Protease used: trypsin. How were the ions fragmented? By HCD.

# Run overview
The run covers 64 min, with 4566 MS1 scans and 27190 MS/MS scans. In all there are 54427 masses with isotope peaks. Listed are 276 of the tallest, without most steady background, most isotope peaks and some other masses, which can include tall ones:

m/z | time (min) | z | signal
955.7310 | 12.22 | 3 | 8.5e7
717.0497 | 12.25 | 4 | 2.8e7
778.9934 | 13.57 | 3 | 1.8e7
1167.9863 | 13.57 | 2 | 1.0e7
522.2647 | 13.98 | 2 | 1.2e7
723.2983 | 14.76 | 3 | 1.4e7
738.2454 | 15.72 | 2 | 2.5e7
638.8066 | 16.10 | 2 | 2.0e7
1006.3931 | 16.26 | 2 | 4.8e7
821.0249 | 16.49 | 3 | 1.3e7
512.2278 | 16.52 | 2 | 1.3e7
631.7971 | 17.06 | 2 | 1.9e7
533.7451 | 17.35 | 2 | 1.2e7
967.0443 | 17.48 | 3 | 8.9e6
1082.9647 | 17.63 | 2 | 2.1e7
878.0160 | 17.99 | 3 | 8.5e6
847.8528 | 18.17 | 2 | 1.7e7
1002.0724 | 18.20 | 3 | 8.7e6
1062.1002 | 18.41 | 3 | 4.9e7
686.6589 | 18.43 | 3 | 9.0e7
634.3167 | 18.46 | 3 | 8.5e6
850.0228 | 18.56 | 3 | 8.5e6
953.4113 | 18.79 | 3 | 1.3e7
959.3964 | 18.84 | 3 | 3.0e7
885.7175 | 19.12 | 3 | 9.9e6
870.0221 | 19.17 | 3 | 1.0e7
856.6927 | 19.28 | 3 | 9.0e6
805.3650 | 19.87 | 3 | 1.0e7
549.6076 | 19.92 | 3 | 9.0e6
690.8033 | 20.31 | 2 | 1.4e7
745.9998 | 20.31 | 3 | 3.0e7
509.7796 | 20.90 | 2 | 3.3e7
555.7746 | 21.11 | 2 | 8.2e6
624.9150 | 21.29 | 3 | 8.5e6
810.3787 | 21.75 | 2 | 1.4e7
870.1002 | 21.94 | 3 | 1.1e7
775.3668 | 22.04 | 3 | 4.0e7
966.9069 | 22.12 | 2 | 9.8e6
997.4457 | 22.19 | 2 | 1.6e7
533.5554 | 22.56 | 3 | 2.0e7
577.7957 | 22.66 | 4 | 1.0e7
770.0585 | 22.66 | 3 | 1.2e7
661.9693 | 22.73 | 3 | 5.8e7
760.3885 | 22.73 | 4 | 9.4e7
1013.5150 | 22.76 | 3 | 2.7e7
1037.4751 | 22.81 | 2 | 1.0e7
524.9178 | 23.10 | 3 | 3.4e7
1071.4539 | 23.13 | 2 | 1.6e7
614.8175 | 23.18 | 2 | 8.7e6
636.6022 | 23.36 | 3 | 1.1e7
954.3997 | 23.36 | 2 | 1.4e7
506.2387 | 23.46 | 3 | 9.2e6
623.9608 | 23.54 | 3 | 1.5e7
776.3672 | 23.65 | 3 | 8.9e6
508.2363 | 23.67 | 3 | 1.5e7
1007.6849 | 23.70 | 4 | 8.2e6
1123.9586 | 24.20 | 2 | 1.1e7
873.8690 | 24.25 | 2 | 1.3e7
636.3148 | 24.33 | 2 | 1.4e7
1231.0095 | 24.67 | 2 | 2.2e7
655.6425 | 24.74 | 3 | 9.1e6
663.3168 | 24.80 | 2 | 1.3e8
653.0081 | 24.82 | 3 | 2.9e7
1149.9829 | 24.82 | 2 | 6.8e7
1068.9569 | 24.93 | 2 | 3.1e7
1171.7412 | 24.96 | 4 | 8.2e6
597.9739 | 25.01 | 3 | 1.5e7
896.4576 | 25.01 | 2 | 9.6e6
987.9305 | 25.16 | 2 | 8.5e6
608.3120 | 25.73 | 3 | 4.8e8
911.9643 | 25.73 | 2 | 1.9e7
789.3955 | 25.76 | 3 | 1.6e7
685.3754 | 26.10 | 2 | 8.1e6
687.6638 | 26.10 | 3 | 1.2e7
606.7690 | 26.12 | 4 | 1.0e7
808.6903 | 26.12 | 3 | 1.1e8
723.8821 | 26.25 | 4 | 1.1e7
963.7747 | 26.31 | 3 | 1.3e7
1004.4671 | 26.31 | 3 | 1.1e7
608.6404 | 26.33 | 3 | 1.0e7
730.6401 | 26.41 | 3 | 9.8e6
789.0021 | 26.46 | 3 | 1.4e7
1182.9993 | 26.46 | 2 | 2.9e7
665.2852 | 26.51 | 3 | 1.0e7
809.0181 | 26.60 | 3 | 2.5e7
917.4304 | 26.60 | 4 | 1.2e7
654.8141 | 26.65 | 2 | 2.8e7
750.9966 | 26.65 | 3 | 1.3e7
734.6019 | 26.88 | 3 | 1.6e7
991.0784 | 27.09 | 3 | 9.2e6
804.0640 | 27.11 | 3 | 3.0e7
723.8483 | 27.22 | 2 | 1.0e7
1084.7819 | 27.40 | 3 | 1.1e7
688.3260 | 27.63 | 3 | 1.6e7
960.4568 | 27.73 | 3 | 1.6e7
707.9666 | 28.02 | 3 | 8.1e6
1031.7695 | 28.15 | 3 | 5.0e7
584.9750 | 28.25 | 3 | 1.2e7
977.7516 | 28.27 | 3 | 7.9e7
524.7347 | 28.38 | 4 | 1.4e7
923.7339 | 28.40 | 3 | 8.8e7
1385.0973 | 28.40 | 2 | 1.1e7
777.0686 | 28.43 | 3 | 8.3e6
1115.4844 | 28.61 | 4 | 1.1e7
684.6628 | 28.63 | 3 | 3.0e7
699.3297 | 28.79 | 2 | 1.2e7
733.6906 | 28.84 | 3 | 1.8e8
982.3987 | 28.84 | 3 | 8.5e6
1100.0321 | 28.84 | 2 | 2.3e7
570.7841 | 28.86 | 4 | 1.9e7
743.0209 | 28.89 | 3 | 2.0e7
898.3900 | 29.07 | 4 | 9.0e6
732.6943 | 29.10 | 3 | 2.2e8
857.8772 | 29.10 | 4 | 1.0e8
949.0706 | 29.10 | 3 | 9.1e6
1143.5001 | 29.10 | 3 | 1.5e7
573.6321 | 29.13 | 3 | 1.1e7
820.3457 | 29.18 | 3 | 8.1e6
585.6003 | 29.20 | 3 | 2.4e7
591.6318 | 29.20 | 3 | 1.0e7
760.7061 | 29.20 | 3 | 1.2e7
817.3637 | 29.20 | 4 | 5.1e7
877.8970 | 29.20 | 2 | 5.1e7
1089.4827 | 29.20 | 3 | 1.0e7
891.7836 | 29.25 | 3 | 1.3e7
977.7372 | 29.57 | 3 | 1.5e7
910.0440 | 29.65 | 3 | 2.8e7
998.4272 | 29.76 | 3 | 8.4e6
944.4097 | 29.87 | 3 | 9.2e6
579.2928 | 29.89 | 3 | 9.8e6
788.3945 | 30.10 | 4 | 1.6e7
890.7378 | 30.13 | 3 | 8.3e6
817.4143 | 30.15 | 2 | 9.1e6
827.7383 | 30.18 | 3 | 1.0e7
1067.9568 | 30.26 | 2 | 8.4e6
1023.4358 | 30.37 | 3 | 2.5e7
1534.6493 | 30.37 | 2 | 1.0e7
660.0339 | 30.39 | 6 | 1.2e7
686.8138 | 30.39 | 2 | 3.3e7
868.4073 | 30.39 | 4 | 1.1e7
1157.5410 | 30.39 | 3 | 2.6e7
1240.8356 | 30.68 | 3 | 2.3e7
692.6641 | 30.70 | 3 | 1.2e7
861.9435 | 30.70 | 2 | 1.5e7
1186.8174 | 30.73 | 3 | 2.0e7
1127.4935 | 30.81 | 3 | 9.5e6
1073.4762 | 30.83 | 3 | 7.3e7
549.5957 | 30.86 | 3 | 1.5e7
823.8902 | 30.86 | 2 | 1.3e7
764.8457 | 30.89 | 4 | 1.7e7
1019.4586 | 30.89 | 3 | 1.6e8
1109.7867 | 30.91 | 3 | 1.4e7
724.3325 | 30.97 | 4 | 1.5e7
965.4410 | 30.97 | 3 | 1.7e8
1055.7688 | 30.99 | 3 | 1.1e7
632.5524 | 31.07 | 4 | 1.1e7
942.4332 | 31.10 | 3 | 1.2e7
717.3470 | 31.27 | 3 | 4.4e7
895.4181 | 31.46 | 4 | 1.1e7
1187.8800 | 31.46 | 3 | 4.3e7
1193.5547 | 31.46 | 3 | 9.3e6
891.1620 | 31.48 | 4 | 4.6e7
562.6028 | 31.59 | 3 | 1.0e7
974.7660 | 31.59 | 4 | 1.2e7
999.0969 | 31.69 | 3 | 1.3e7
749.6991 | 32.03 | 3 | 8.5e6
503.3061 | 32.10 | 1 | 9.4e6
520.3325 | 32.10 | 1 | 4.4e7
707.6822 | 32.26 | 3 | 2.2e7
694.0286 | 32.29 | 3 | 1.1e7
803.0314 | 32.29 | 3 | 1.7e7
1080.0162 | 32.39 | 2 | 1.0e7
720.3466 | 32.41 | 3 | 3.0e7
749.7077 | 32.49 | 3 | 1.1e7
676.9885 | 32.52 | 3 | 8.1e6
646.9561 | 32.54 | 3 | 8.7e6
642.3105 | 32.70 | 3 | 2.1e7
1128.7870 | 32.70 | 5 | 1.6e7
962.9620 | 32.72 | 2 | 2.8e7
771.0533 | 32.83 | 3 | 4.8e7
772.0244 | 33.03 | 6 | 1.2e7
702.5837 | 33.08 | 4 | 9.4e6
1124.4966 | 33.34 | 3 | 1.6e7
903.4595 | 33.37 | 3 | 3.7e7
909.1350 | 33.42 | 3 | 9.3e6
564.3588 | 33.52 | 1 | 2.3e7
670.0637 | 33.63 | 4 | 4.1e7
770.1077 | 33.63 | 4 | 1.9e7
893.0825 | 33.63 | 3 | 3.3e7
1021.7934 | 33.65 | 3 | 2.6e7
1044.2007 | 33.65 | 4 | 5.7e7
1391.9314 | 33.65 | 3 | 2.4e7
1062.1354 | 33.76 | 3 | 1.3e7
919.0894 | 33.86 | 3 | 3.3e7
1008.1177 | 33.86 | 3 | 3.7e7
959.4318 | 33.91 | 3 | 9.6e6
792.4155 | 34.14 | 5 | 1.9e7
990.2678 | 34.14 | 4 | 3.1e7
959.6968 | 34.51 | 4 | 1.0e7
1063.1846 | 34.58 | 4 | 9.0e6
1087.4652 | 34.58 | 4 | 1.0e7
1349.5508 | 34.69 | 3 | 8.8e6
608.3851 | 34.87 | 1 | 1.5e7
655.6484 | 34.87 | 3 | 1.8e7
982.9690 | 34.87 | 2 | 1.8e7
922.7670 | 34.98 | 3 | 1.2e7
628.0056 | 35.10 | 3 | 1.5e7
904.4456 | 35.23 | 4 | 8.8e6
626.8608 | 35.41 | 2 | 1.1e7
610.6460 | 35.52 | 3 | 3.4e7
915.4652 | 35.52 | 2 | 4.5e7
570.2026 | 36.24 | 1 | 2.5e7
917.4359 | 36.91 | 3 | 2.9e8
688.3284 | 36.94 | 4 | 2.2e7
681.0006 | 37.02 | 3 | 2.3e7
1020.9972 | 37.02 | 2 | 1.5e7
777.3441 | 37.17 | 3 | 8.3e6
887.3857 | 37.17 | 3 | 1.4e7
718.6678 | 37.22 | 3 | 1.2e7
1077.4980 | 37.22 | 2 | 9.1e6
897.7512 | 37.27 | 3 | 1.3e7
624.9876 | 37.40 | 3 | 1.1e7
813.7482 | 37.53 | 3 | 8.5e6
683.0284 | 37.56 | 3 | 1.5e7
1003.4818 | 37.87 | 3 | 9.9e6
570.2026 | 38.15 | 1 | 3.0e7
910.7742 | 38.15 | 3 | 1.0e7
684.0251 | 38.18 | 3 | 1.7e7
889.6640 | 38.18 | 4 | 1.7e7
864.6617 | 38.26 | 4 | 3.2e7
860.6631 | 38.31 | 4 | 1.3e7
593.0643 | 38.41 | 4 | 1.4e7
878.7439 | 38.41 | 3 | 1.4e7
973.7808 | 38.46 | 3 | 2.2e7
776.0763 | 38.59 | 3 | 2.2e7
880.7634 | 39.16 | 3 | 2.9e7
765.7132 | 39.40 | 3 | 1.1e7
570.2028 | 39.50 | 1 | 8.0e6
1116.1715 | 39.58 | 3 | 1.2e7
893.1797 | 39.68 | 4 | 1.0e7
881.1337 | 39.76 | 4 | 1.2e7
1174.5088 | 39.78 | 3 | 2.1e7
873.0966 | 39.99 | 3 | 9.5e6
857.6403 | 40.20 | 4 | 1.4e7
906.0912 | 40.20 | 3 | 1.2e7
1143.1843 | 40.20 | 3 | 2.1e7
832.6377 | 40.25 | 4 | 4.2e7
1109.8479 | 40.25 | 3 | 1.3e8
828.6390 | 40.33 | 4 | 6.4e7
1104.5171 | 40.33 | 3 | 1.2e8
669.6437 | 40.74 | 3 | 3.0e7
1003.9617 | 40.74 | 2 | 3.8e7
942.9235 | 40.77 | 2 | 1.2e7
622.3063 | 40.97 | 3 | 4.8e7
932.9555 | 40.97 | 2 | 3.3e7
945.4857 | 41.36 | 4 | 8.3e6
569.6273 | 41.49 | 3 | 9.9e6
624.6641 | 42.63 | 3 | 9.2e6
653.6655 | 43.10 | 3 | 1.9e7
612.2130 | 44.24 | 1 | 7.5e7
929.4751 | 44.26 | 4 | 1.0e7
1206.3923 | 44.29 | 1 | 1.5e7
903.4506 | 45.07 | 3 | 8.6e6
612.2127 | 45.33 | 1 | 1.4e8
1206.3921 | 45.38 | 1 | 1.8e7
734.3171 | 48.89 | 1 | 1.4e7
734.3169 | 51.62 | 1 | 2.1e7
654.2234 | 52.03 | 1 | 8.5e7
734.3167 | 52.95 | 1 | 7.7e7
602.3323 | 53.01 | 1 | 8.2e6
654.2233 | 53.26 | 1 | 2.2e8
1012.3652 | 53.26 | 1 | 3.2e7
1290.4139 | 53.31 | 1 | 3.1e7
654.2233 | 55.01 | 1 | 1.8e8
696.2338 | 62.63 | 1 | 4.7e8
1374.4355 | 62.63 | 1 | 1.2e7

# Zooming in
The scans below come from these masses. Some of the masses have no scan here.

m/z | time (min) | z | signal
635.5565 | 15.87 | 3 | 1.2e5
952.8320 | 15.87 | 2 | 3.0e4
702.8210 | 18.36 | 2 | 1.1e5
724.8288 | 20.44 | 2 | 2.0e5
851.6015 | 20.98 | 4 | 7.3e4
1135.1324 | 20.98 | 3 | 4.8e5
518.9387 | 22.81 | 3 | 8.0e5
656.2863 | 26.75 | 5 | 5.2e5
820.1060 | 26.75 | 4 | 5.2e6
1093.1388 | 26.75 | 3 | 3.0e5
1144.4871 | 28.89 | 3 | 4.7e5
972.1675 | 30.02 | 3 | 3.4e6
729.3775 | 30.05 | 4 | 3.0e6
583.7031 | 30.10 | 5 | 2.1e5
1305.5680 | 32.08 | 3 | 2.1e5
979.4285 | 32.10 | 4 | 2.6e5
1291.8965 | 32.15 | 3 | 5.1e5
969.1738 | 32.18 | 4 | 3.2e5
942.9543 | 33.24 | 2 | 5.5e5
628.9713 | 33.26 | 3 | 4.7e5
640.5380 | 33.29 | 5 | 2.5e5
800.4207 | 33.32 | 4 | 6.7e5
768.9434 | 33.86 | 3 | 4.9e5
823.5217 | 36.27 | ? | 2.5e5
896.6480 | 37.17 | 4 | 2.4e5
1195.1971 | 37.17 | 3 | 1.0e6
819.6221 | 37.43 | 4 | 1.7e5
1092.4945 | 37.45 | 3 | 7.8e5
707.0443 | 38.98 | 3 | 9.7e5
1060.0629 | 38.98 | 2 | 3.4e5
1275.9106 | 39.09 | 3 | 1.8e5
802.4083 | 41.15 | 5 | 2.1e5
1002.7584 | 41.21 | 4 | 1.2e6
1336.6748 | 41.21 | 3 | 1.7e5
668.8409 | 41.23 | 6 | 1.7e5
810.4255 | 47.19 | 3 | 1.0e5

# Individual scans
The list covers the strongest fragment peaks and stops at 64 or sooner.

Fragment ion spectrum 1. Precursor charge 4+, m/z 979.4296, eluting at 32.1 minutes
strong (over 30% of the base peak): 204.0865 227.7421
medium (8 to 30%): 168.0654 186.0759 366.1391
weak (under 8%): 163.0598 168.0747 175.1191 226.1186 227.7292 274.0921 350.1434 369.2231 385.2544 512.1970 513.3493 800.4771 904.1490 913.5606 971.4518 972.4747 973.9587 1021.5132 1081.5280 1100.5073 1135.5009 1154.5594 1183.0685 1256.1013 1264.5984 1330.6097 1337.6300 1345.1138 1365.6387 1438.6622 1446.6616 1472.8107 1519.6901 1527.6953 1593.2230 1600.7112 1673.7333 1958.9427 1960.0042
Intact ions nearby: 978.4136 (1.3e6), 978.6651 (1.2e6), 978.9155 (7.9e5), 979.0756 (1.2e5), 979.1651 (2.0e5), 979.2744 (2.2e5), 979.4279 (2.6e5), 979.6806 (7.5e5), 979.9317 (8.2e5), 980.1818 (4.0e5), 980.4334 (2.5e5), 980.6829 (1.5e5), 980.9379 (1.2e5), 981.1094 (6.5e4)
Putative peptide: GEGNETNNMVITWKPLR with an N-glycan of about 1956 Da, composition not settled
Match confidence: probable, 90%
Matched peaks: oxonium HexNAc-2H2O (168.0654), y1+ (175.1191), oxonium HexNAc-H2O (186.0759), oxonium HexNAc (204.0865), oxonium HexHexNAc (366.1391), y3+ (385.2544), oxonium HexHexNAcFuc (512.1970), y4+ (513.3493), y6+ (800.4771), y7+ (913.5606), Y1++ (1081.5280), Y1+Fuc++ (1154.5594), Y2++ (1183.0685), Y2+Fuc++ (1256.1013), Y4++ (1345.1138), y12+ (1472.8107)

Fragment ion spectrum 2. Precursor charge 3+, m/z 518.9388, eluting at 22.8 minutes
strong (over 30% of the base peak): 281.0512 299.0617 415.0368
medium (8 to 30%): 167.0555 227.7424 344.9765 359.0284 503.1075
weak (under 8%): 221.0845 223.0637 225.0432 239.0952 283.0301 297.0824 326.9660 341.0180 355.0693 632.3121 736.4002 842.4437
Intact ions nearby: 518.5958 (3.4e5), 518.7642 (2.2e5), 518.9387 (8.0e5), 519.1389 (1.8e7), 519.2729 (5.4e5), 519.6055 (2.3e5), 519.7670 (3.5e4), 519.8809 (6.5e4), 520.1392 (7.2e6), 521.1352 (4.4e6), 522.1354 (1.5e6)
Putative peptide: QQSLQQPLSQNQR
Match confidence: uncertain, 60%
Matched peaks: y5+ (632.3121), y7+ (842.4437)

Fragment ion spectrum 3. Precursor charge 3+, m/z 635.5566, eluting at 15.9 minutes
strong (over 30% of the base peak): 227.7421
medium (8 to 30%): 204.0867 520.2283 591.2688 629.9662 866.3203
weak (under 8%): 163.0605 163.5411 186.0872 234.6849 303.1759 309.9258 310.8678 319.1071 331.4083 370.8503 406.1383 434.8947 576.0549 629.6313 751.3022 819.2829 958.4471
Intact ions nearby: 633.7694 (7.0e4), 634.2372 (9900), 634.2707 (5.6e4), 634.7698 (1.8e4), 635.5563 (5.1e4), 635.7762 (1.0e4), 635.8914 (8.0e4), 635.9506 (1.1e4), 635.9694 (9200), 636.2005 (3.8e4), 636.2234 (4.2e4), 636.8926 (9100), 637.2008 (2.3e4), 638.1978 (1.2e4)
Putative peptide: C(cam)SASC(cam)QC(cam)GQDC(cam)AGC(cam)QR
Match confidence: probable, 90%
Matched peaks: y2+ (303.1759), b3+ (319.1071), b4+ (406.1383), y4+ (520.2283), y5+ (591.2688), y6+ (751.3022), y7+ (866.3203)

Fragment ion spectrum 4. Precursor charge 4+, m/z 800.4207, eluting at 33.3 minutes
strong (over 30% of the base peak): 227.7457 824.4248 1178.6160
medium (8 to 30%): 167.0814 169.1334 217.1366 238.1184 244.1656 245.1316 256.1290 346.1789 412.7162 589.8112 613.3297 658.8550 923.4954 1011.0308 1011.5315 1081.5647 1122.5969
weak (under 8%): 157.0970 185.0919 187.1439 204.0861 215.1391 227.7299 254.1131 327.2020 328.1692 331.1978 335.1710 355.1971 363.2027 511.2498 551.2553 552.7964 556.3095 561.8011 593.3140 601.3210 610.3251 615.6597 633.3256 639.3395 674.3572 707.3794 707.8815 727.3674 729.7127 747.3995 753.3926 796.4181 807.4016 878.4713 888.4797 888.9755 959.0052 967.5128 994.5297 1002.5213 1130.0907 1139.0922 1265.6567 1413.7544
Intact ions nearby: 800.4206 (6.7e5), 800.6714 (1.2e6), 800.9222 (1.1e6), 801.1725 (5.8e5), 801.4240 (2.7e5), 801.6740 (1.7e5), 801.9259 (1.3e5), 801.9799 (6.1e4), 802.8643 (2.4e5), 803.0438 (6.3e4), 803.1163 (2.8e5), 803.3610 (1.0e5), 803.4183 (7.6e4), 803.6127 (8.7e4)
Putative peptide: LMTLLTSPHQPPPPPPASASPSAVPNGPQSPK
Match confidence: secure, 99%
Matched peaks: y3-H2O++ (157.0970), int(SP-H2O) (167.0814), int(SP) (185.0919), int(TL-CO) (187.1439), int(TL) (215.1391), a2+ (217.1366), int(PAS-H2O) (238.1184), y2+ (244.1656), b2+ (245.1316), int(PAS) (256.1290), b3-H2O+ (328.1692), y3+ (331.1978), b3+ (346.1789), int(PSAV) (355.1971), int(PPPA) (363.2027), y8++ (412.7162), int(PPASAS) (511.2498), b10-H2O++ (552.7964), y5+ (556.3095), b10++ (561.8011), y12++ (589.8112), b11-H2O++ (601.3210), b11++ (610.3251), y6+ (613.3297), y13++ (633.3256), b12++ (658.8550), b13++ (707.3794), b13++ M+1 (707.8815), y7+ (727.3674), b14-NH3++ (747.3995), y8-NH3+ (807.4016), y8+ (824.4248), b17++ (888.4797), b17++ M+1 (888.9755), y9+ (923.4954), b19-NH3++ (959.0052), b19++ (967.5128), b9+ (994.5297), b20-NH3++ (1002.5213), b20++ (1011.0308), b20++ M+1 (1011.5315), y11+ (1081.5647), b10+ (1122.5969), y12+ (1178.6160), y13+ (1265.6567), b13+ (1413.7544)

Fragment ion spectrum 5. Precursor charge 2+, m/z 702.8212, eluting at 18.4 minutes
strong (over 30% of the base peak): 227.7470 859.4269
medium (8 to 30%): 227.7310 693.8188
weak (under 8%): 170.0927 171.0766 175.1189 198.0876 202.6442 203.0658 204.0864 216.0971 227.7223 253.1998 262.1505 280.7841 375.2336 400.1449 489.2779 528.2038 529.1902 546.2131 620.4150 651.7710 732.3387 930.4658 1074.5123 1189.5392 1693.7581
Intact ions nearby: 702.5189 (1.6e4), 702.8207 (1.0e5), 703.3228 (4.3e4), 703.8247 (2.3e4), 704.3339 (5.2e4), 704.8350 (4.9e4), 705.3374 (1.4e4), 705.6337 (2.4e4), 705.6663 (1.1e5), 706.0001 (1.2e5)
Putative peptide: QSDSQPASDNLSR
Match confidence: secure, 99%
Matched peaks: y1+ (175.1189), b2-H2O+ (198.0876), b2+ (216.0971), y2+ (262.1505), y3+ (375.2336), b4-H2O+ (400.1449), y4+ (489.2779), b5-H2O+ (528.2038), b5-NH3+ (529.1902), b5+ (546.2131), prec-H2O++ (693.8188), y8+ (859.4269), y10+ (1074.5123), y11+ (1189.5392)

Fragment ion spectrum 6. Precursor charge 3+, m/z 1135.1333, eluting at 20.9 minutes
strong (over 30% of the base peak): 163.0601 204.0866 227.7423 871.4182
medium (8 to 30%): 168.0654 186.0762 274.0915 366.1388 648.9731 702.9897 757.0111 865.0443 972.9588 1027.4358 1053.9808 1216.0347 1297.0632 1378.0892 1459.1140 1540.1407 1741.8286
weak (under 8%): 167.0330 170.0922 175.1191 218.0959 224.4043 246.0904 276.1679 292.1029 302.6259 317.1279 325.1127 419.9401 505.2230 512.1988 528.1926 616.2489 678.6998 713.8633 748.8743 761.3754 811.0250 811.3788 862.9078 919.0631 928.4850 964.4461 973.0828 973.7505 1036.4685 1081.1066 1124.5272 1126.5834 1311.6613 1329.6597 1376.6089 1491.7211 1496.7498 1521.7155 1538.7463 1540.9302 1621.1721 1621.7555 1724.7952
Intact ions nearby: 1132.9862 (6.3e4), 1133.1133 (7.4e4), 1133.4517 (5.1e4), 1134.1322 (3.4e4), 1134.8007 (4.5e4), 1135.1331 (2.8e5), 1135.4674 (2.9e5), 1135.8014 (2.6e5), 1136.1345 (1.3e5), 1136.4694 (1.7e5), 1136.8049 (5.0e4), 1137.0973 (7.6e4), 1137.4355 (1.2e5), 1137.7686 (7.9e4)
Putative peptide: NMANGQPHSVNITR with an N-glycan of about 1865 Da, composition not settled
Match confidence: probable, 90%
Matched peaks: oxonium HexNAc-2H2O (168.0654), y1+ (175.1191), oxonium HexNAc-H2O (186.0762), oxonium HexNAc (204.0866), a2+ (218.0959), b2+ (246.0904), y2+ (276.1679), b3+ (317.1279), oxonium HexHexNAc (366.1388), oxonium Hex2HexNAc (528.1926), b6+ (616.2489), Y2+++ (648.9731), Y3+++ (702.9897), Y4+++ (757.0111), Y5+++ (811.0250), Y1++ (871.4182), Y2++ (972.9588), b10+ (1036.4685), Y3++ (1053.9808), Y5++ (1216.0347), Y0+ (1538.7463), Y1+ (1741.8286)

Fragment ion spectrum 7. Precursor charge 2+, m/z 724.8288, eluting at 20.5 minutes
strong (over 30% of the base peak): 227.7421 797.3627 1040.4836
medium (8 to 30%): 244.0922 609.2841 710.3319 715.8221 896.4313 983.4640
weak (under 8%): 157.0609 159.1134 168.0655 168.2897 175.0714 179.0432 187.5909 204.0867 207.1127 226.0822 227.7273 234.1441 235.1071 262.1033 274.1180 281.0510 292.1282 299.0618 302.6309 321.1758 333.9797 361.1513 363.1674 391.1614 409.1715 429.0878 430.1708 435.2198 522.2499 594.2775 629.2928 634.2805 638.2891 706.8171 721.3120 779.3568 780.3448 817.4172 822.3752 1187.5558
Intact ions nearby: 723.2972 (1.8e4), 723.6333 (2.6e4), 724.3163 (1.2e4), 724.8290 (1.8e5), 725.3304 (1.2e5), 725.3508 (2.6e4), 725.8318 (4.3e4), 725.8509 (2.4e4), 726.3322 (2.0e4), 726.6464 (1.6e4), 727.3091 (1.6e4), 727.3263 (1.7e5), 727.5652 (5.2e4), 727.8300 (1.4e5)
Putative peptide: SSSFGSVSTSSNSSK
Match confidence: secure, 99%
Matched peaks: b2-H2O+ (157.0609), b2+ (175.0714), int(SF-CO) (207.1127), y2+ (234.1441), int(SF) (235.1071), b3-H2O+ (244.0922), b3+ (262.1033), int(SFG-H2O) (274.1180), int(SFG) (292.1282), y3+ (321.1758), b4-H2O+ (391.1614), b4+ (409.1715), y4+ (435.2198), y5+ (522.2499), y12++ (594.2775), y6+ (609.2841), b7-H2O+ (634.2805), y7+ (710.3319), prec-H2O++ (715.8221), b8-H2O+ (721.3120), y8-H2O+ (779.3568), y8+ (797.3627), y9+ (896.4313), y10+ (983.4640), y11+ (1040.4836), y12+ (1187.5558)

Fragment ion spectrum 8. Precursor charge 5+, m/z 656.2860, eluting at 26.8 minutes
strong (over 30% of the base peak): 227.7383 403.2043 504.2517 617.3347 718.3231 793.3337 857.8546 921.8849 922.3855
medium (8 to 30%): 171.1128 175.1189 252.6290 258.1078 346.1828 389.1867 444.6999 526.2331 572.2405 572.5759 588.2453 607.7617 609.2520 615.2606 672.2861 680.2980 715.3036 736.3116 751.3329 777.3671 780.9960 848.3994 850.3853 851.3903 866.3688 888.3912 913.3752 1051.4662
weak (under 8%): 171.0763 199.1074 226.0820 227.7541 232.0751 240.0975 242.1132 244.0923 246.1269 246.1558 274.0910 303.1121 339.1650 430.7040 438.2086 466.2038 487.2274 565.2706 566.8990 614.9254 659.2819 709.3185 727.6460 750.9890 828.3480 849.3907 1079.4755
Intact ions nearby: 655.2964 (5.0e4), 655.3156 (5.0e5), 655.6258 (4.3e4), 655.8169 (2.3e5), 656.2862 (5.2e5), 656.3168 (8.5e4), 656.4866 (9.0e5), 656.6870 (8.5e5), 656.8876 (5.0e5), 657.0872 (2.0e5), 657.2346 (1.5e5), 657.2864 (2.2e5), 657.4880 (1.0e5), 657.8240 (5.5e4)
Putative peptide: AADAHVDAHYYEQNEQPTGTC(cam)AAC(cam)ITGGNR
Match confidence: secure, 99%
Matched peaks: int(PT-CO) (171.1128), y1+ (175.1189), int(PT) (199.1074), int(NE-H2O) (226.0820), int(C(cam)A) (232.0751), b3-H2O+ (240.0975), int(NE) (244.0923), y5++ (252.6290), b3+ (258.1078), int(C(cam)AA) (303.1121), y3+ (346.1828), y7++ (389.1867), y4+ (403.2043), a5+ (438.2086), b9++ (444.6999), b5+ (466.2038), y5-NH3+ (487.2274), y5+ (504.2517), b10++ (526.2331), b6+ (565.2706), b15+++ (572.2405), b15+++ M+1 (572.5759), int(PTGTC(cam)A) (588.2453), b11++ (607.7617), b16+++ (614.9254), b16+++ M+1 (615.2606), y6+ (617.3347), b12++ (672.2861), b7+ (680.2980), y14-H2O++ (709.3185), y14++ (718.3231), b13++ (736.3116), b8+ (751.3329), y7+ (777.3671), b14++ (793.3337), y8+ (848.3994), b15++ (857.8546), b9+ (888.3912), b16-NH3++ (913.3752), b16++ (921.8849), b16++ M+1 (922.3855), b10+ (1051.4662), y10+ (1079.4755)

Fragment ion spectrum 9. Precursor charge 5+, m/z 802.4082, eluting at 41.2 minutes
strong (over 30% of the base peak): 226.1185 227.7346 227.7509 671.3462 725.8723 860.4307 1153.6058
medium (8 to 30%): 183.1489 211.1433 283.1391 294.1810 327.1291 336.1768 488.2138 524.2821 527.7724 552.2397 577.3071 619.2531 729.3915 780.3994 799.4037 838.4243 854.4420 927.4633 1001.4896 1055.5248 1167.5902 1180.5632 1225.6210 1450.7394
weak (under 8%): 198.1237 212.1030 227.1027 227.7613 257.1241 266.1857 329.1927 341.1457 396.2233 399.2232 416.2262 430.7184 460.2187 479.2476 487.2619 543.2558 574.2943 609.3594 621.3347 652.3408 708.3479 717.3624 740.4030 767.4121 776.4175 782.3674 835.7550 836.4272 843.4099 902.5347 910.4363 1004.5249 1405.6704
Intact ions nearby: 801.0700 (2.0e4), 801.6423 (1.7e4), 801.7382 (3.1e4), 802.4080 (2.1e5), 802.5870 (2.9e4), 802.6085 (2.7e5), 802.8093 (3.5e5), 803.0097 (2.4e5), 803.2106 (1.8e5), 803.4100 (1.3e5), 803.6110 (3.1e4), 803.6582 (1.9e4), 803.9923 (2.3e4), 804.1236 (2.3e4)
Putative peptide: KLPENFMPPVPITSPIMNPGGDPQPQGLQQQPSASGPR
Match confidence: secure, 99%
Matched peaks: int(LP-CO) (183.1489), int(PQ-CO) (198.1237), int(LP) (211.1433), int(NP) (212.1030), int(PQ) (226.1185), int(PE) (227.1027), int(QQ) (257.1241), int(PQG) (283.1391), int(PPV) (294.1810), int(PGGD) (327.1291), y3+ (329.1927), y7++ (336.1768), int(PEN) (341.1457), int(PQGL) (396.2233), int(PITS) (399.2232), y4+ (416.2262), b7++ (430.7184), b8++ (479.2476), y5+ (487.2619), int(PENF) (488.2138), int(PQGLQ) (524.2821), b9++ (527.7724), int(PGGDPQ) (552.2397), y6+ (574.2943), b10++ (577.3071), int(PITSPI) (609.3594), int(PENFM) (619.2531), int(PQPQGL) (621.3347), int(PQGLQQ) (652.3408), y7+ (671.3462), y14-NH3++ (717.3624), y14++ (725.8723), b6+ (729.3915), b14-H2O++ (767.4121), b14++ (776.4175), y8+ (799.4037), y16++ (838.4243), b7-NH3+ (843.4099), b7+ (860.4307), y9-NH3+ (910.4363), y9+ (927.4633), y20++ (1001.4896), y10+ (1055.5248), b10+ (1153.6058), y23++ (1180.5632), y12+ (1225.6210), y14+ (1450.7394)

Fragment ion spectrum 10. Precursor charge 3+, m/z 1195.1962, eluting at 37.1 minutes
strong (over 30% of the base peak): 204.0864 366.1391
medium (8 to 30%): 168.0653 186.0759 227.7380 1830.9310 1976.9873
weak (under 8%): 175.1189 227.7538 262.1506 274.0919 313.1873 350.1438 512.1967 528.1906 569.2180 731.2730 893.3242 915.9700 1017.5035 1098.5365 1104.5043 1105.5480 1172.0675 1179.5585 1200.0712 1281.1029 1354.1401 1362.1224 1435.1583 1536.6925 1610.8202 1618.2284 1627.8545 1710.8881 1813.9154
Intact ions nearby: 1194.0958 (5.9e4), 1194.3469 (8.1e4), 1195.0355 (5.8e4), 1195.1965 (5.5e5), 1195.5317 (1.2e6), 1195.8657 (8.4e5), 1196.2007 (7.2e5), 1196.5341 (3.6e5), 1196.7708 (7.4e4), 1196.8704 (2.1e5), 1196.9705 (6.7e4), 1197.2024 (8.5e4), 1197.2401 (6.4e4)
Putative peptide: ALQLNWLENGNLSR plus an N-glycan near 1956 Da; its composition is open
Match confidence: probable, 90%
Matched peaks: oxonium HexNAc-2H2O (168.0653), y1+ (175.1189), oxonium HexNAc-H2O (186.0759), oxonium HexNAc (204.0864), y2+ (262.1506), b3+ (313.1873), oxonium HexHexNAc (366.1391), oxonium HexHexNAcFuc (512.1967), oxonium Hex2HexNAc (528.1906), Y1++ (915.9700), Y2++ (1017.5035), Y3++ (1098.5365), Y4++ (1179.5585), Y0+ (1627.8545), Y1+ (1830.9310), Y1+Fuc+ (1976.9873)

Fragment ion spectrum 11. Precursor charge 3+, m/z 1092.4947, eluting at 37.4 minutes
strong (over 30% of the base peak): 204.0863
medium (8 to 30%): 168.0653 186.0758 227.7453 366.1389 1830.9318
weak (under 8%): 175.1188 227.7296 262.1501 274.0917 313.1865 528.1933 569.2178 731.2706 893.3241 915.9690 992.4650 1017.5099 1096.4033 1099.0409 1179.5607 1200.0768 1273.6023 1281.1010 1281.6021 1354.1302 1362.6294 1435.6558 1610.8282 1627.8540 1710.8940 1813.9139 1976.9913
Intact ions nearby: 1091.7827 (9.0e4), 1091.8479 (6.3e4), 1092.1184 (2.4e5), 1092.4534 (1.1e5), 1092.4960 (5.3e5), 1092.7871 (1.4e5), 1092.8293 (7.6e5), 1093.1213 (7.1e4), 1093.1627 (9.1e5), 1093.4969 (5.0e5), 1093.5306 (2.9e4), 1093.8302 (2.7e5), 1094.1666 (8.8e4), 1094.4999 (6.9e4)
Putative peptide: ALQLNWLENGN(HexNAc5Hex3Fuc1)LSR
Match confidence: probable, 90%
Matched peaks: oxonium HexNAc-2H2O (168.0653), y1+ (175.1188), oxonium HexNAc-H2O (186.0758), oxonium HexNAc (204.0863), y2+ (262.1501), b3+ (313.1865), oxonium HexHexNAc (366.1389), oxonium Hex2HexNAc (528.1933), Y1++ (915.9690), Y2++ (1017.5099), Y4++ (1179.5607), Y0+ (1627.8540), Y1+ (1830.9318), Y1+Fuc+ (1976.9913)

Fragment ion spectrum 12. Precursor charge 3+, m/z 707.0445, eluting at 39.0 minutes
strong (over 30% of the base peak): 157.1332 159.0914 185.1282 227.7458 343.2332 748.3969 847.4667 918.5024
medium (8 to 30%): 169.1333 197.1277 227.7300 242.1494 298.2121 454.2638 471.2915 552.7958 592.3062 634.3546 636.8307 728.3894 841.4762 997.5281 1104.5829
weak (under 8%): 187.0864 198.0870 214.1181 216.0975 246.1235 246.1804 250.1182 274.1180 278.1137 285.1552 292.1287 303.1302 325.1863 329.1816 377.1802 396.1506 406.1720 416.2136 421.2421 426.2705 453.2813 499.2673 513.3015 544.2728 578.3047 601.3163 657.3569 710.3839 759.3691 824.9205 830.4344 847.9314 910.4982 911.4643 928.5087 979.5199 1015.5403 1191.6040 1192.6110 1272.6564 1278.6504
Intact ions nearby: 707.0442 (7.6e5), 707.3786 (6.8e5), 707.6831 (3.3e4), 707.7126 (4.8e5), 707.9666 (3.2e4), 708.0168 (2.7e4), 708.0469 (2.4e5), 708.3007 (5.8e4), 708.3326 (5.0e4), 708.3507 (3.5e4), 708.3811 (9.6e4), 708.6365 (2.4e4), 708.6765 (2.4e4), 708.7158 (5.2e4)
Putative peptide: AIIQSGSALSSWAVNYQPVK
Match confidence: secure, 99%
Matched peaks: a2+ (157.1332), imm(W) (159.0914), int(PV-CO) (169.1333), b2+ (185.1282), int(PV) (197.1277), int(QS-H2O) (198.0870), int(VN) (214.1181), int(QS) (216.0975), int(IQ) (242.1494), int(SW-CO) (246.1235), y2+ (246.1804), int(NY-CO) (250.1182), int(SW) (274.1180), int(NY) (278.1137), int(AVN) (285.1552), int(YQ) (292.1287), b3+ (298.2121), int(SGSA) (303.1302), int(QPV) (325.1863), int(IQS) (329.1816), y3+ (343.2332), int(VNY) (377.1802), int(NYQ) (406.1720), b4+ (426.2705), y4-H2O+ (453.2813), y4-NH3+ (454.2638), y4+ (471.2915), b5+ (513.3015), y9++ (552.7958), y5+ (634.3546), b7+ (657.3569), b8-H2O+ (710.3839), b8+ (728.3894), y6+ (748.3969), y7-NH3+ (830.4344), b9+ (841.4762), y7+ (847.4667), b10-H2O+ (910.4982), y17++ (911.4643), y8+ (918.5024), b10+ (928.5087), b11-H2O+ (997.5281), b11+ (1015.5403), y9+ (1104.5829), y10+ (1191.6040), y10+ M+1 (1192.6110), b13+ (1272.6564), y11+ (1278.6504)

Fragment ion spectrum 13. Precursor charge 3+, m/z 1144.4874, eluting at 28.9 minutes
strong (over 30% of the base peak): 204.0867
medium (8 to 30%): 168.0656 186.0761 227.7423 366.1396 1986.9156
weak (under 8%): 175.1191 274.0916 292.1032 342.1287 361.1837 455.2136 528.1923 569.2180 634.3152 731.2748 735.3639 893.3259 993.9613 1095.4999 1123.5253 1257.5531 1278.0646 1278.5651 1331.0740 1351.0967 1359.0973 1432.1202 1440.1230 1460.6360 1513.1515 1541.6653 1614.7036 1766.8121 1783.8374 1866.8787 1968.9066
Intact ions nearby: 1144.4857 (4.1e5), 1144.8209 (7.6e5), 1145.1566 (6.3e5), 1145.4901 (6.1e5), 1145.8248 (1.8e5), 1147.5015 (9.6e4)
Putative peptide: EETLLYDNATSSVADR plus an N-glycan near 1648 Da; its composition is open
Match confidence: probable, 90%
Matched peaks: oxonium HexNAc-2H2O (168.0656), y1+ (175.1191), oxonium HexNAc-H2O (186.0761), oxonium HexNAc (204.0867), b3-H2O+ (342.1287), y3+ (361.1837), oxonium HexHexNAc (366.1396), b4-H2O+ (455.2136), oxonium Hex2HexNAc (528.1923), y6+ (634.3152), y7+ (735.3639), Y1++ (993.9613), Y2++ (1095.4999), Y4++ (1257.5531), Y0+ (1783.8374), Y1+ (1986.9156)

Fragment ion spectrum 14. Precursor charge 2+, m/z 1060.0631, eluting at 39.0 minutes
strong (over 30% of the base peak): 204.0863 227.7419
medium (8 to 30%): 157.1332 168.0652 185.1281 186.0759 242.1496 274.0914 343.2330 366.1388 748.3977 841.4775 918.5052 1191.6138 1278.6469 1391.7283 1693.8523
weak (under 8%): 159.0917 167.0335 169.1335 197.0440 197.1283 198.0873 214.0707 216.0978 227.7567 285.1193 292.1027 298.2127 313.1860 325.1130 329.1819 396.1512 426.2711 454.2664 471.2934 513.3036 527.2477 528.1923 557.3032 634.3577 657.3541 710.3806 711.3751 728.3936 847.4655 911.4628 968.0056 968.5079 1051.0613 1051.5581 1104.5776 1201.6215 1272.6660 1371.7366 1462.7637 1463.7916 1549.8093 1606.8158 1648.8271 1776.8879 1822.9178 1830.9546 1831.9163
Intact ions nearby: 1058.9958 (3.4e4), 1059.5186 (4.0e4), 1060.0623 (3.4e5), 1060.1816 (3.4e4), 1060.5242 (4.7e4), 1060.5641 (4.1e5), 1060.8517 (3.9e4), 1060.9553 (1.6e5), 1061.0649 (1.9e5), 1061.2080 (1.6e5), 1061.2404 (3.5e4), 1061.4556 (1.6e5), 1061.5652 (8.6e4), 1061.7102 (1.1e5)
Same neutral mass as scan 12, at another charge and at about the same time. The peaks in common include scan 12's y5+, y6+, y7+, y8+, y9+, y10+, y11+ and y17++.
Putative peptide: AIIQSGSALSSWAVNYQPVK
Match confidence: secure, 99%
Matched peaks: a2+ (157.1332), imm(W) (159.0917), int(PV-CO) (169.1335), b2+ (185.1281), int(PV) (197.1283), int(QS-H2O) (198.0873), int(QS) (216.0978), int(IQ) (242.1496), b3+ (298.2127), int(IQS) (329.1819), y3+ (343.2330), b4+ (426.2711), y4-NH3+ (454.2664), y4+ (471.2934), b5+ (513.3036), y5+ (634.3577), b7+ (657.3541), b8-H2O+ (710.3806), b8-NH3+ (711.3751), b8+ (728.3936), y6+ (748.3977), b9+ (841.4775), y7+ (847.4655), y17++ (911.4628), y8+ (918.5052), y18++ (968.0056), y18++ M+1 (968.5079), prec-H2O++ (1051.0613), prec-NH3++ (1051.5581), y9+ (1104.5776), y10+ (1191.6138), b12+ (1201.6215), b13+ (1272.6660), y11+ (1278.6469), b14+ (1371.7366), y12+ (1391.7283), y13+ (1462.7637), y14+ (1549.8093), y15+ (1606.8158), b16+ (1648.8271), y16+ (1693.8523), b17+ (1776.8879)

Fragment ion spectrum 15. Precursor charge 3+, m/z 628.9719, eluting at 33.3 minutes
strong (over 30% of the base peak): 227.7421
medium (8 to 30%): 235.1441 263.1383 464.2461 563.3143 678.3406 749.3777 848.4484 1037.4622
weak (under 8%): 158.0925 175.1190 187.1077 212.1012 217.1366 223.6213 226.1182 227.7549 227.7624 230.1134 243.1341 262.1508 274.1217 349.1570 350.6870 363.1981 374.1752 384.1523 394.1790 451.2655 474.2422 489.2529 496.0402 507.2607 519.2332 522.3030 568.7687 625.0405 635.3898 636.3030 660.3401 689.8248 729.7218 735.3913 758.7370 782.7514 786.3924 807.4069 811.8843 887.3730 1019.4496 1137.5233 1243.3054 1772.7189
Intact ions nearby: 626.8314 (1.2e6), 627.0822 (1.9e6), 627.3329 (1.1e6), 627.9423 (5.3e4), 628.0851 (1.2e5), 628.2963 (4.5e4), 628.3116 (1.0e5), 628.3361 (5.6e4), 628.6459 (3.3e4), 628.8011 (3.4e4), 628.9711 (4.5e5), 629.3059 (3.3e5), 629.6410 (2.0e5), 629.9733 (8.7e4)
Putative peptide: VYMLEGDTQVADVTTSR
Match confidence: secure, 99%
Matched peaks: y1-NH3+ (158.0925), y1+ (175.1190), int(TQ-H2O) (212.1012), y4-H2O++ (223.6213), int(TQ) (230.1134), a2+ (235.1441), int(LE) (243.1341), y2+ (262.1508), b2+ (263.1383), y3+ (363.1981), int(MLE) (374.1752), b3+ (394.1790), y4+ (464.2461), b4-H2O+ (489.2529), b4+ (507.2607), y5+ (563.3143), b5+ (636.3030), y6+ (678.3406), y13++ (689.8248), y7+ (749.3777), y15++ (811.8843), y8+ (848.4484), b9-H2O+ (1019.4496), b9+ (1037.4622)

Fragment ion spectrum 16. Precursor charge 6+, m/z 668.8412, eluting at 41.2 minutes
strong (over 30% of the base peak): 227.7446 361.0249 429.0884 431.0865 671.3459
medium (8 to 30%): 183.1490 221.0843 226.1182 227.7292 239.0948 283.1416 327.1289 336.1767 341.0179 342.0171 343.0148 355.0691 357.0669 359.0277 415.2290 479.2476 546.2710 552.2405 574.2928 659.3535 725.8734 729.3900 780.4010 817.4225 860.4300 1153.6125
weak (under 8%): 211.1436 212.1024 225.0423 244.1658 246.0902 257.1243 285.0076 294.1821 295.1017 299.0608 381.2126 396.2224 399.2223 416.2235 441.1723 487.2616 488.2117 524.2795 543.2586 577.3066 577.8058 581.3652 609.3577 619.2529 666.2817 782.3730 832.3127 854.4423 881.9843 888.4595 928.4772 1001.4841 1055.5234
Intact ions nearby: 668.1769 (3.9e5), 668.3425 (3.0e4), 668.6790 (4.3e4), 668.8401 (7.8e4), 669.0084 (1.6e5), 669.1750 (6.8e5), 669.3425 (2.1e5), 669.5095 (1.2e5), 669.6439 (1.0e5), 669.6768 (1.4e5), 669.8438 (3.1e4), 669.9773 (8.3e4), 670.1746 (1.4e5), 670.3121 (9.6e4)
Same neutral mass as scan 9, at another charge and at about the same time. The peaks in common include scan 9's y4+, y5+, y6+, y7+, y7++, y10+, y14++ and y20++.
Putative peptide: KLPENFMPPVPITSPIMNPGGDPQPQGLQQQPSASGPR
Match confidence: probable, 90%
Matched peaks: int(PGG) (212.1024), int(PQG) (283.1416), int(PPV) (294.1821), int(PGGD) (327.1289), y7++ (336.1767), int(PQGL) (396.2224), int(PITS) (399.2223), y4+ (416.2235), b8++ (479.2476), y5+ (487.2616), int(PENF) (488.2117), int(PQGLQ) (524.2795), int(PGGDPQ) (552.2405), y6+ (574.2928), b10++ (577.3066), b10++ M+1 (577.8058), int(PITSPI) (609.3577), int(PENFM) (619.2529), y7+ (671.3459), y14++ (725.8734), b6+ (729.3900), y8-NH3+ (782.3730), b7+ (860.4300), y20++ (1001.4841), y10+ (1055.5234), b10+ (1153.6125)
Apparently also in the isolation window: YFDSFGDLSSASAIMGNPK (3+), giving y2+ (244.1658), y4+ (415.2290), y5+ (546.2710), y6+ (659.3535), y8+ (817.4225), b7+ (832.3127), y9+ (888.4595)

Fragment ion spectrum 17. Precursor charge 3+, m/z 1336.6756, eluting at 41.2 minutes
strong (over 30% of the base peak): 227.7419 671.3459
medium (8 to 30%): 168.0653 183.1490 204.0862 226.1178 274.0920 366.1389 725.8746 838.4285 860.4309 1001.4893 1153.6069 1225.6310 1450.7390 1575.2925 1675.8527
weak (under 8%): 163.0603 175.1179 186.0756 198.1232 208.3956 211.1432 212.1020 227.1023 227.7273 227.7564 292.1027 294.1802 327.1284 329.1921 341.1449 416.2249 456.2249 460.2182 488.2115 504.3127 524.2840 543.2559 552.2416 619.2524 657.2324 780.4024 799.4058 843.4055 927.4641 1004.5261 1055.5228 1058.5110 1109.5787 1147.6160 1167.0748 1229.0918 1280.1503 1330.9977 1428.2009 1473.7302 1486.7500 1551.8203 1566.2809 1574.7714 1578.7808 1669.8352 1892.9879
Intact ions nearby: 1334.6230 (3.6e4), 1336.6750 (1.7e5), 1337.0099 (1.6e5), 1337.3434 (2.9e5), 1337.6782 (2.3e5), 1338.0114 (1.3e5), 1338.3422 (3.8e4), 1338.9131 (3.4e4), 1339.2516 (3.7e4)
Same neutral mass as scan 9, at another charge and at about the same time. Shared peaks include scan 9's y8+, y9+, y10+, y12+, y14+, y14++, y16++ and y20++.
Putative peptide: KLPENFMPPVPITSPIMNPGGDPQPQGLQQQPSASGPR
Match confidence: probable, 90%
Matched peaks: y1+ (175.1179), int(LP-CO) (183.1490), int(PQ-CO) (198.1232), int(LP) (211.1432), int(NP) (212.1020), int(PQ) (226.1178), int(PE) (227.1023), int(PPV) (294.1802), int(PGGD) (327.1284), y3+ (329.1921), int(PEN) (341.1449), y4+ (416.2249), int(PIMN) (456.2249), int(PENF) (488.2115), int(PQGLQ) (524.2840), int(PGGDPQ) (552.2416), int(PENFM) (619.2524), y7+ (671.3459), y14++ (725.8746), y8+ (799.4058), y16++ (838.4285), b7-NH3+ (843.4055), b7+ (860.4309), y9+ (927.4641), y20++ (1001.4893), y10+ (1055.5228), y21++ (1058.5110), b21++ (1109.5787), b10+ (1153.6069), b22++ (1167.0748), y12+ (1225.6310), y24++ (1229.0918), prec-NH3+++ (1330.9977), y28++ (1428.2009), y14+ (1450.7390), b14+ (1551.8203), y31-NH3++ (1566.2809), y15+ (1578.7808), y16+ (1675.8527), b17+ (1892.9879)

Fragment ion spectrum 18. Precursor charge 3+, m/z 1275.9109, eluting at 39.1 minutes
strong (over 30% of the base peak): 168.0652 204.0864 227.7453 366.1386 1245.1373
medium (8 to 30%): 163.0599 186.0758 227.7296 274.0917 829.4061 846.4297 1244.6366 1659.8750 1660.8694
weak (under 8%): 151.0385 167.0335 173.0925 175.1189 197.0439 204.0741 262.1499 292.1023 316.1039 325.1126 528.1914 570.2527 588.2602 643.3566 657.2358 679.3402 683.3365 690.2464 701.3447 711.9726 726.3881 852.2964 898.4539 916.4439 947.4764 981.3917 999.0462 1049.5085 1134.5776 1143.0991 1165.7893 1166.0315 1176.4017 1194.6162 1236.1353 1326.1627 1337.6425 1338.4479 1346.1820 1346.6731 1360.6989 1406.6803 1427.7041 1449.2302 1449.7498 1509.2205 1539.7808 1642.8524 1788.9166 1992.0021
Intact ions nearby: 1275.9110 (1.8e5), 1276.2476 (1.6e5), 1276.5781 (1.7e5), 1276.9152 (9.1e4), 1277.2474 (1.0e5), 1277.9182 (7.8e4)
Putative peptide: TAADATGLQPILNQFTPANVSR carrying about 1541 Da of N-glycan of unsettled composition
Match confidence: probable, 90%
Matched peaks: oxonium HexNAc-2H2O (168.0652), b2+ (173.0925), y1+ (175.1189), oxonium HexNAc-H2O (186.0758), oxonium HexNAc (204.0864), y2+ (262.1499), oxonium HexHexNAc (366.1386), oxonium Hex2HexNAc (528.1914), b7-H2O+ (570.2527), b7+ (588.2602), y6+ (643.3566), b8-H2O+ (683.3365), b8+ (701.3447), y7-H2O+ (726.3881), b9+ (829.4061), Y0++ (1143.0991), Y1++ (1244.6366), Y1++ M+1 (1245.1373), Y2++ (1346.1820), Y2++ M+1 (1346.6731), b16+ (1642.8524)

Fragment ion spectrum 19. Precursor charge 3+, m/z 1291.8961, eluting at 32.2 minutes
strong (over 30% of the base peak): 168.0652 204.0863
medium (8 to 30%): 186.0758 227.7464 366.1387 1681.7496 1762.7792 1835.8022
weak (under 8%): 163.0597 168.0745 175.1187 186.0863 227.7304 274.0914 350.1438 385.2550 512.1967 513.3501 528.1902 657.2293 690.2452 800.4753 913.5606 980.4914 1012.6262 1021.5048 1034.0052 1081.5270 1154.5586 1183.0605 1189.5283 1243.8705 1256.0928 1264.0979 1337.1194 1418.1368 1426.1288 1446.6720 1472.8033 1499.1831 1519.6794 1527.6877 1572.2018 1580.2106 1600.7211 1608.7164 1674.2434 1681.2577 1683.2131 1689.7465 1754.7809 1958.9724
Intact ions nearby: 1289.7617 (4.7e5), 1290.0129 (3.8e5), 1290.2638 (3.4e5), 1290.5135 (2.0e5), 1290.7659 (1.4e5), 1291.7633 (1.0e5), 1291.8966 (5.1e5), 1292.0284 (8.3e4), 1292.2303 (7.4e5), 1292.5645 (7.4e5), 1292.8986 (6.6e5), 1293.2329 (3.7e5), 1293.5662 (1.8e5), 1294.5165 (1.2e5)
Putative peptide: GEGNETNNMVITWKPLR with an N-glycan of about 1915 Da, composition not settled
Match confidence: probable, 90%
Matched peaks: oxonium HexNAc-2H2O (168.0652), y1+ (175.1187), oxonium HexNAc-H2O (186.0758), oxonium HexNAc (204.0863), oxonium HexHexNAc (366.1387), y3+ (385.2550), oxonium HexHexNAcFuc (512.1967), y4+ (513.3501), oxonium Hex2HexNAc (528.1902), y6+ (800.4753), y7+ (913.5606), y8+ (1012.6262), Y1++ (1081.5270), Y1+Fuc++ (1154.5586), Y2++ (1183.0605), Y2+Fuc++ (1256.0928), Y3++ (1264.0979), y12+ (1472.8033), Y0+ (1958.9724)

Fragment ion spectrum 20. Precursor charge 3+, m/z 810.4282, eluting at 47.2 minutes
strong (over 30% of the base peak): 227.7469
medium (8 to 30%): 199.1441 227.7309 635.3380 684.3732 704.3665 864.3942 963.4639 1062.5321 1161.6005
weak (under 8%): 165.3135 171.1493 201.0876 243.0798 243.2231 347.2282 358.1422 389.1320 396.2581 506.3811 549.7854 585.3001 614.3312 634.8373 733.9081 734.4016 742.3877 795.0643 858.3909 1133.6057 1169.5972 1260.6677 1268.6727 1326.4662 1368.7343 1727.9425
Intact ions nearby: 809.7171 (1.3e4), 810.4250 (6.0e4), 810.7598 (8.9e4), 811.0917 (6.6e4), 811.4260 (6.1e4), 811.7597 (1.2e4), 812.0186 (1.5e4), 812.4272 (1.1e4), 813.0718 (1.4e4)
Putative peptide: GLLC(cam)GLGAGVAEAVVVVC(cam)PMETVK
Match confidence: probable, 90%
Matched peaks: y3+ (347.2282), int(PME) (358.1422), int(C(cam)PM) (389.1320), b6+ (614.3312), y6+ (704.3665), b8+ (742.3877), y7+ (864.3942), y8+ (963.4639), y9+ (1062.5321), y10+ (1161.6005), b13+ (1169.5972), y11+ (1260.6677), b14+ (1268.6727)

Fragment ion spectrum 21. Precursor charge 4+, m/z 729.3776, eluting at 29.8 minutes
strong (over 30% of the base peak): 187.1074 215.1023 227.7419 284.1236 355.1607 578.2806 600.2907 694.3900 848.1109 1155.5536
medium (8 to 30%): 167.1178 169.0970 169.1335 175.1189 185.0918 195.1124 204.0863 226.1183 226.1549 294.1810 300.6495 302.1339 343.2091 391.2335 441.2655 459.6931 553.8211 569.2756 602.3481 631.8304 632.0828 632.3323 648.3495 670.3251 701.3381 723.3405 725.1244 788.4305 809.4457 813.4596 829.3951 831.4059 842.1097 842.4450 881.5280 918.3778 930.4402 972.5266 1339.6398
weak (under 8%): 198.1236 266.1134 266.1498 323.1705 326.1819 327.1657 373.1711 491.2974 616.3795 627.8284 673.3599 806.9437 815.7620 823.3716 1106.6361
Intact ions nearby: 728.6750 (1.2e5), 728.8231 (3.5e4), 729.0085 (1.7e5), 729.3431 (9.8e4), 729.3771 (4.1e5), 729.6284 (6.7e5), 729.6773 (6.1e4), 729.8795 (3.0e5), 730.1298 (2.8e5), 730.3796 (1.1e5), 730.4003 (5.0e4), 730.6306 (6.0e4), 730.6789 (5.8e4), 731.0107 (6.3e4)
Putative peptide: DVSAPPPVPKPPAPPQPSPQTQTPC(cam)PAR
Match confidence: probable, 90%
Matched peaks: int(PP-CO) (167.1178), int(AP) (169.0970), y1+ (175.1189), int(PS) (185.0918), a2+ (187.1074), int(PP) (195.1124), int(PQ-CO) (198.1236), b2+ (215.1023), int(PQ) (226.1183), int(PK) (226.1549), int(APP) (266.1498), b3-H2O+ (284.1236), int(PPV) (294.1810), y5++ (300.6495), b3+ (302.1339), int(PPQ) (323.1705), y3-NH3+ (326.1819), int(PQT) (327.1657), y3+ (343.2091), b4-H2O+ (355.1607), b4+ (373.1711), int(PPPV) (391.2335), int(PKPPA) (491.2974), y10-H2O++ (569.2756), y10++ (578.2806), y5+ (600.2907), int(PPPVPK) (616.3795), y12++ (670.3251), y6+ (701.3381), prec-NH3++++ (725.1244), b16++ (788.4305), y23+++ (815.7620), y7+ (829.3951), y15++ (831.4059), b9-H2O+ (842.4450), y24+++ (848.1109), y8+ (930.4402), y10+ (1155.5536), y12+ (1339.6398)

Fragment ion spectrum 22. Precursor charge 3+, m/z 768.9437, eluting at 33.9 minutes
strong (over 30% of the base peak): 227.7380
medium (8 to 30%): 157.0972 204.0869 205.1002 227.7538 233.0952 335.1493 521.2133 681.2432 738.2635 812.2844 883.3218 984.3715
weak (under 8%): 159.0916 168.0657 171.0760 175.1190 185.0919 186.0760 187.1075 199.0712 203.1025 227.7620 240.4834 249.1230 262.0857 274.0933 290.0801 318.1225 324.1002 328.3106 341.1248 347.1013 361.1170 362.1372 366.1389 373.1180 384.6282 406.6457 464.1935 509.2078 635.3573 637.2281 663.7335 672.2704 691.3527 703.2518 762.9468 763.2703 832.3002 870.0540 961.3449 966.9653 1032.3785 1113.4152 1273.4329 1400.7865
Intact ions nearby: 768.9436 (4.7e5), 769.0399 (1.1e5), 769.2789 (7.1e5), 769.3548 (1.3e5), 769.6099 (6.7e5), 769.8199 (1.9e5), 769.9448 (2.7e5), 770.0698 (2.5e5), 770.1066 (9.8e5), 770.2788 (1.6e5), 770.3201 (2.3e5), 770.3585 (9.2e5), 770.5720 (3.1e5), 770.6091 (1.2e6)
Putative peptide: TMEFYC(cam)EAC(cam)ETAMC(cam)GEC(cam)R
Match confidence: secure, 99%
Matched peaks: y1+ (175.1190), a2+ (205.1002), b2+ (233.0952), int(C(cam)E-CO) (262.0857), int(C(cam)E) (290.0801), y2-NH3+ (318.1225), int(YC(cam)) (324.1002), y2+ (335.1493), y5++ (341.1248), int(C(cam)GE) (347.1013), int(C(cam)EA) (361.1170), b3+ (362.1372), y6++ (406.6457), y3+ (464.1935), b4+ (509.2078), y4+ (521.2133), y10++ (637.2281), y11-H2O++ (663.7335), b5+ (672.2704), y5+ (681.2432), prec-H2O+++ (762.9468), prec-NH3+++ (763.2703), y6+ (812.2844), b6+ (832.3002), y7+ (883.3218), b7+ (961.3449), y8+ (984.3715), b8+ (1032.3785), y9+ (1113.4152), y10+ (1273.4329)

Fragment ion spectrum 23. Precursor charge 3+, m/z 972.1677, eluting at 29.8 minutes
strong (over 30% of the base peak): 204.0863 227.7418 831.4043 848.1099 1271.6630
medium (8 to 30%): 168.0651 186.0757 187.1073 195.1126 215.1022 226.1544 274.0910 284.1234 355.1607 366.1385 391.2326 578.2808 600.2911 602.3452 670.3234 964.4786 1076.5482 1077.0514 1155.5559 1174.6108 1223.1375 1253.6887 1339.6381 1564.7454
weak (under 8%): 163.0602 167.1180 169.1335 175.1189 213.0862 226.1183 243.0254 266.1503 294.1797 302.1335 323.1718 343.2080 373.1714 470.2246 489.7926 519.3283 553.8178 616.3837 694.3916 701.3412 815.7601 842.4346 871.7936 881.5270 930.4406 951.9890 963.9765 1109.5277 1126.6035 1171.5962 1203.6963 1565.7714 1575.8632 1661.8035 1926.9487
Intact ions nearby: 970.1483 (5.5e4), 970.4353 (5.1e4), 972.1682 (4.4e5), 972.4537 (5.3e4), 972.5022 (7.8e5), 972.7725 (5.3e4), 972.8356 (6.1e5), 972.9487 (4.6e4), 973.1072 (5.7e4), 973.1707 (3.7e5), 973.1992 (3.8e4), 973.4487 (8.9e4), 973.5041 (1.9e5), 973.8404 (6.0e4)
Same neutral mass as scan 21, in a different charge state and at about the same time. Recurring here: that scan's y5+, y6+, y8+, y10+, y10++, y12+, y12++ and y15++.
Putative peptide: DVSAPPPVPKPPAPPQPSPQTQTPC(cam)PAR
Match confidence: secure, 99%
Matched peaks: int(PP-CO) (167.1180), y1+ (175.1189), a2+ (187.1073), int(PP) (195.1126), b2+ (215.1022), int(PQ) (226.1183), int(PK) (226.1544), int(APP) (266.1503), b3-H2O+ (284.1234), int(PPV) (294.1797), b3+ (302.1335), int(PPQ) (323.1718), y3+ (343.2080), b4-H2O+ (355.1607), b4+ (373.1714), int(PPPV) (391.2326), b5+ (470.2246), int(PPVPK) (519.3283), y10++ (578.2808), y5+ (600.2911), int(PPPVPK) (616.3837), y12++ (670.3234), y6+ (701.3412), y15++ (831.4043), b9-H2O+ (842.4346), y25+++ (871.7936), y8+ (930.4406), y18++ (963.9765), y18++ M+1 (964.4786), y20++ (1076.5482), y20++ M+1 (1077.0514), y10+ (1155.5559), y22++ (1174.6108), y23++ (1223.1375), b13+ (1253.6887), y24++ (1271.6630), y12+ (1339.6381), y14+ (1564.7454), b16+ (1575.8632), y15+ (1661.8035), y18+ (1926.9487)

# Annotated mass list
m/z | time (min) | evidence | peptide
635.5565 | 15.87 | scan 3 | C(cam)SASC(cam)QC(cam)GQDC(cam)AGC(cam)QR
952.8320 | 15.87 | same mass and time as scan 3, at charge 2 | C(cam)SASC(cam)QC(cam)GQDC(cam)AGC(cam)QR
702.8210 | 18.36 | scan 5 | QSDSQPASDNLSR
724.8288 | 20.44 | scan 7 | SSSFGSVSTSSNSSK
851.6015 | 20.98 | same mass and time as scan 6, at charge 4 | NMANGQPHSVNITR plus an N-glycan near 1865 Da; its composition is open
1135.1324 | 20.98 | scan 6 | NMANGQPHSVNITR with an N-glycan of about 1865 Da, composition not settled
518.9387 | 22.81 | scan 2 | QQSLQQPLSQNQR (uncertain)
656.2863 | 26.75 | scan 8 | AADAHVDAHYYEQNEQPTGTC(cam)AAC(cam)ITGGNR
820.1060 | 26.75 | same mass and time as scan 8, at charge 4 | AADAHVDAHYYEQNEQPTGTC(cam)AAC(cam)ITGGNR
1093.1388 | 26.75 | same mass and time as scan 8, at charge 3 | AADAHVDAHYYEQNEQPTGTC(cam)AAC(cam)ITGGNR
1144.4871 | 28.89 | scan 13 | EETLLYDNATSSVADR, glycosylated (about 1648 Da of glycan, composition uncertain)
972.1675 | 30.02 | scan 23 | DVSAPPPVPKPPAPPQPSPQTQTPC(cam)PAR
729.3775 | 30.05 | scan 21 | DVSAPPPVPKPPAPPQPSPQTQTPC(cam)PAR
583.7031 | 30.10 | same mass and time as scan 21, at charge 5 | DVSAPPPVPKPPAPPQPSPQTQTPC(cam)PAR
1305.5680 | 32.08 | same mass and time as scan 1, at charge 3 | GEGNETNNMVITWKPLR plus an N-glycan near 1956 Da; its composition is open
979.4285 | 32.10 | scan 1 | GEGNETNNMVITWKPLR, glycosylated (about 1956 Da of glycan, composition uncertain)
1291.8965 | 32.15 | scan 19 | GEGNETNNMVITWKPLR with an N-glycan of about 1915 Da, composition not settled
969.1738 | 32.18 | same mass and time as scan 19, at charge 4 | GEGNETNNMVITWKPLR with an N-glycan of about 1915 Da, composition not settled
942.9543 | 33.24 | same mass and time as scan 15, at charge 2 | VYMLEGDTQVADVTTSR
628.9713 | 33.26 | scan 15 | VYMLEGDTQVADVTTSR
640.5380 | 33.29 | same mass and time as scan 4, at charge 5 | LMTLLTSPHQPPPPPPASASPSAVPNGPQSPK
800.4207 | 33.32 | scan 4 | LMTLLTSPHQPPPPPPASASPSAVPNGPQSPK
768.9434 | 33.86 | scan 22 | TMEFYC(cam)EAC(cam)ETAMC(cam)GEC(cam)R
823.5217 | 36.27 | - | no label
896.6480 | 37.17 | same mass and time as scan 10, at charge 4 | ALQLNWLENGNLSR with an N-glycan of about 1956 Da, composition not settled
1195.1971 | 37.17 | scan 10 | ALQLNWLENGNLSR with an N-glycan of about 1956 Da, composition not settled
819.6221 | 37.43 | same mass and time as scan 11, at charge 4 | ALQLNWLENGN(HexNAc5Hex3Fuc1)LSR
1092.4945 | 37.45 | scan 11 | ALQLNWLENGN(HexNAc5Hex3Fuc1)LSR
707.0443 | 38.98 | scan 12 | AIIQSGSALSSWAVNYQPVK
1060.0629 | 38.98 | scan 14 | AIIQSGSALSSWAVNYQPVK
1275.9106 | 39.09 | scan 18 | TAADATGLQPILNQFTPANVSR carrying about 1541 Da of N-glycan of unsettled composition
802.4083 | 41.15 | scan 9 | KLPENFMPPVPITSPIMNPGGDPQPQGLQQQPSASGPR
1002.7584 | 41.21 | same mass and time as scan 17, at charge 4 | KLPENFMPPVPITSPIMNPGGDPQPQGLQQQPSASGPR
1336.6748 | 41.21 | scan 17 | KLPENFMPPVPITSPIMNPGGDPQPQGLQQQPSASGPR
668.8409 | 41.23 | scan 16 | KLPENFMPPVPITSPIMNPGGDPQPQGLQQQPSASGPR
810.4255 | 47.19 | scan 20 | GLLC(cam)GLGAGVAEAVVVVC(cam)PMETVK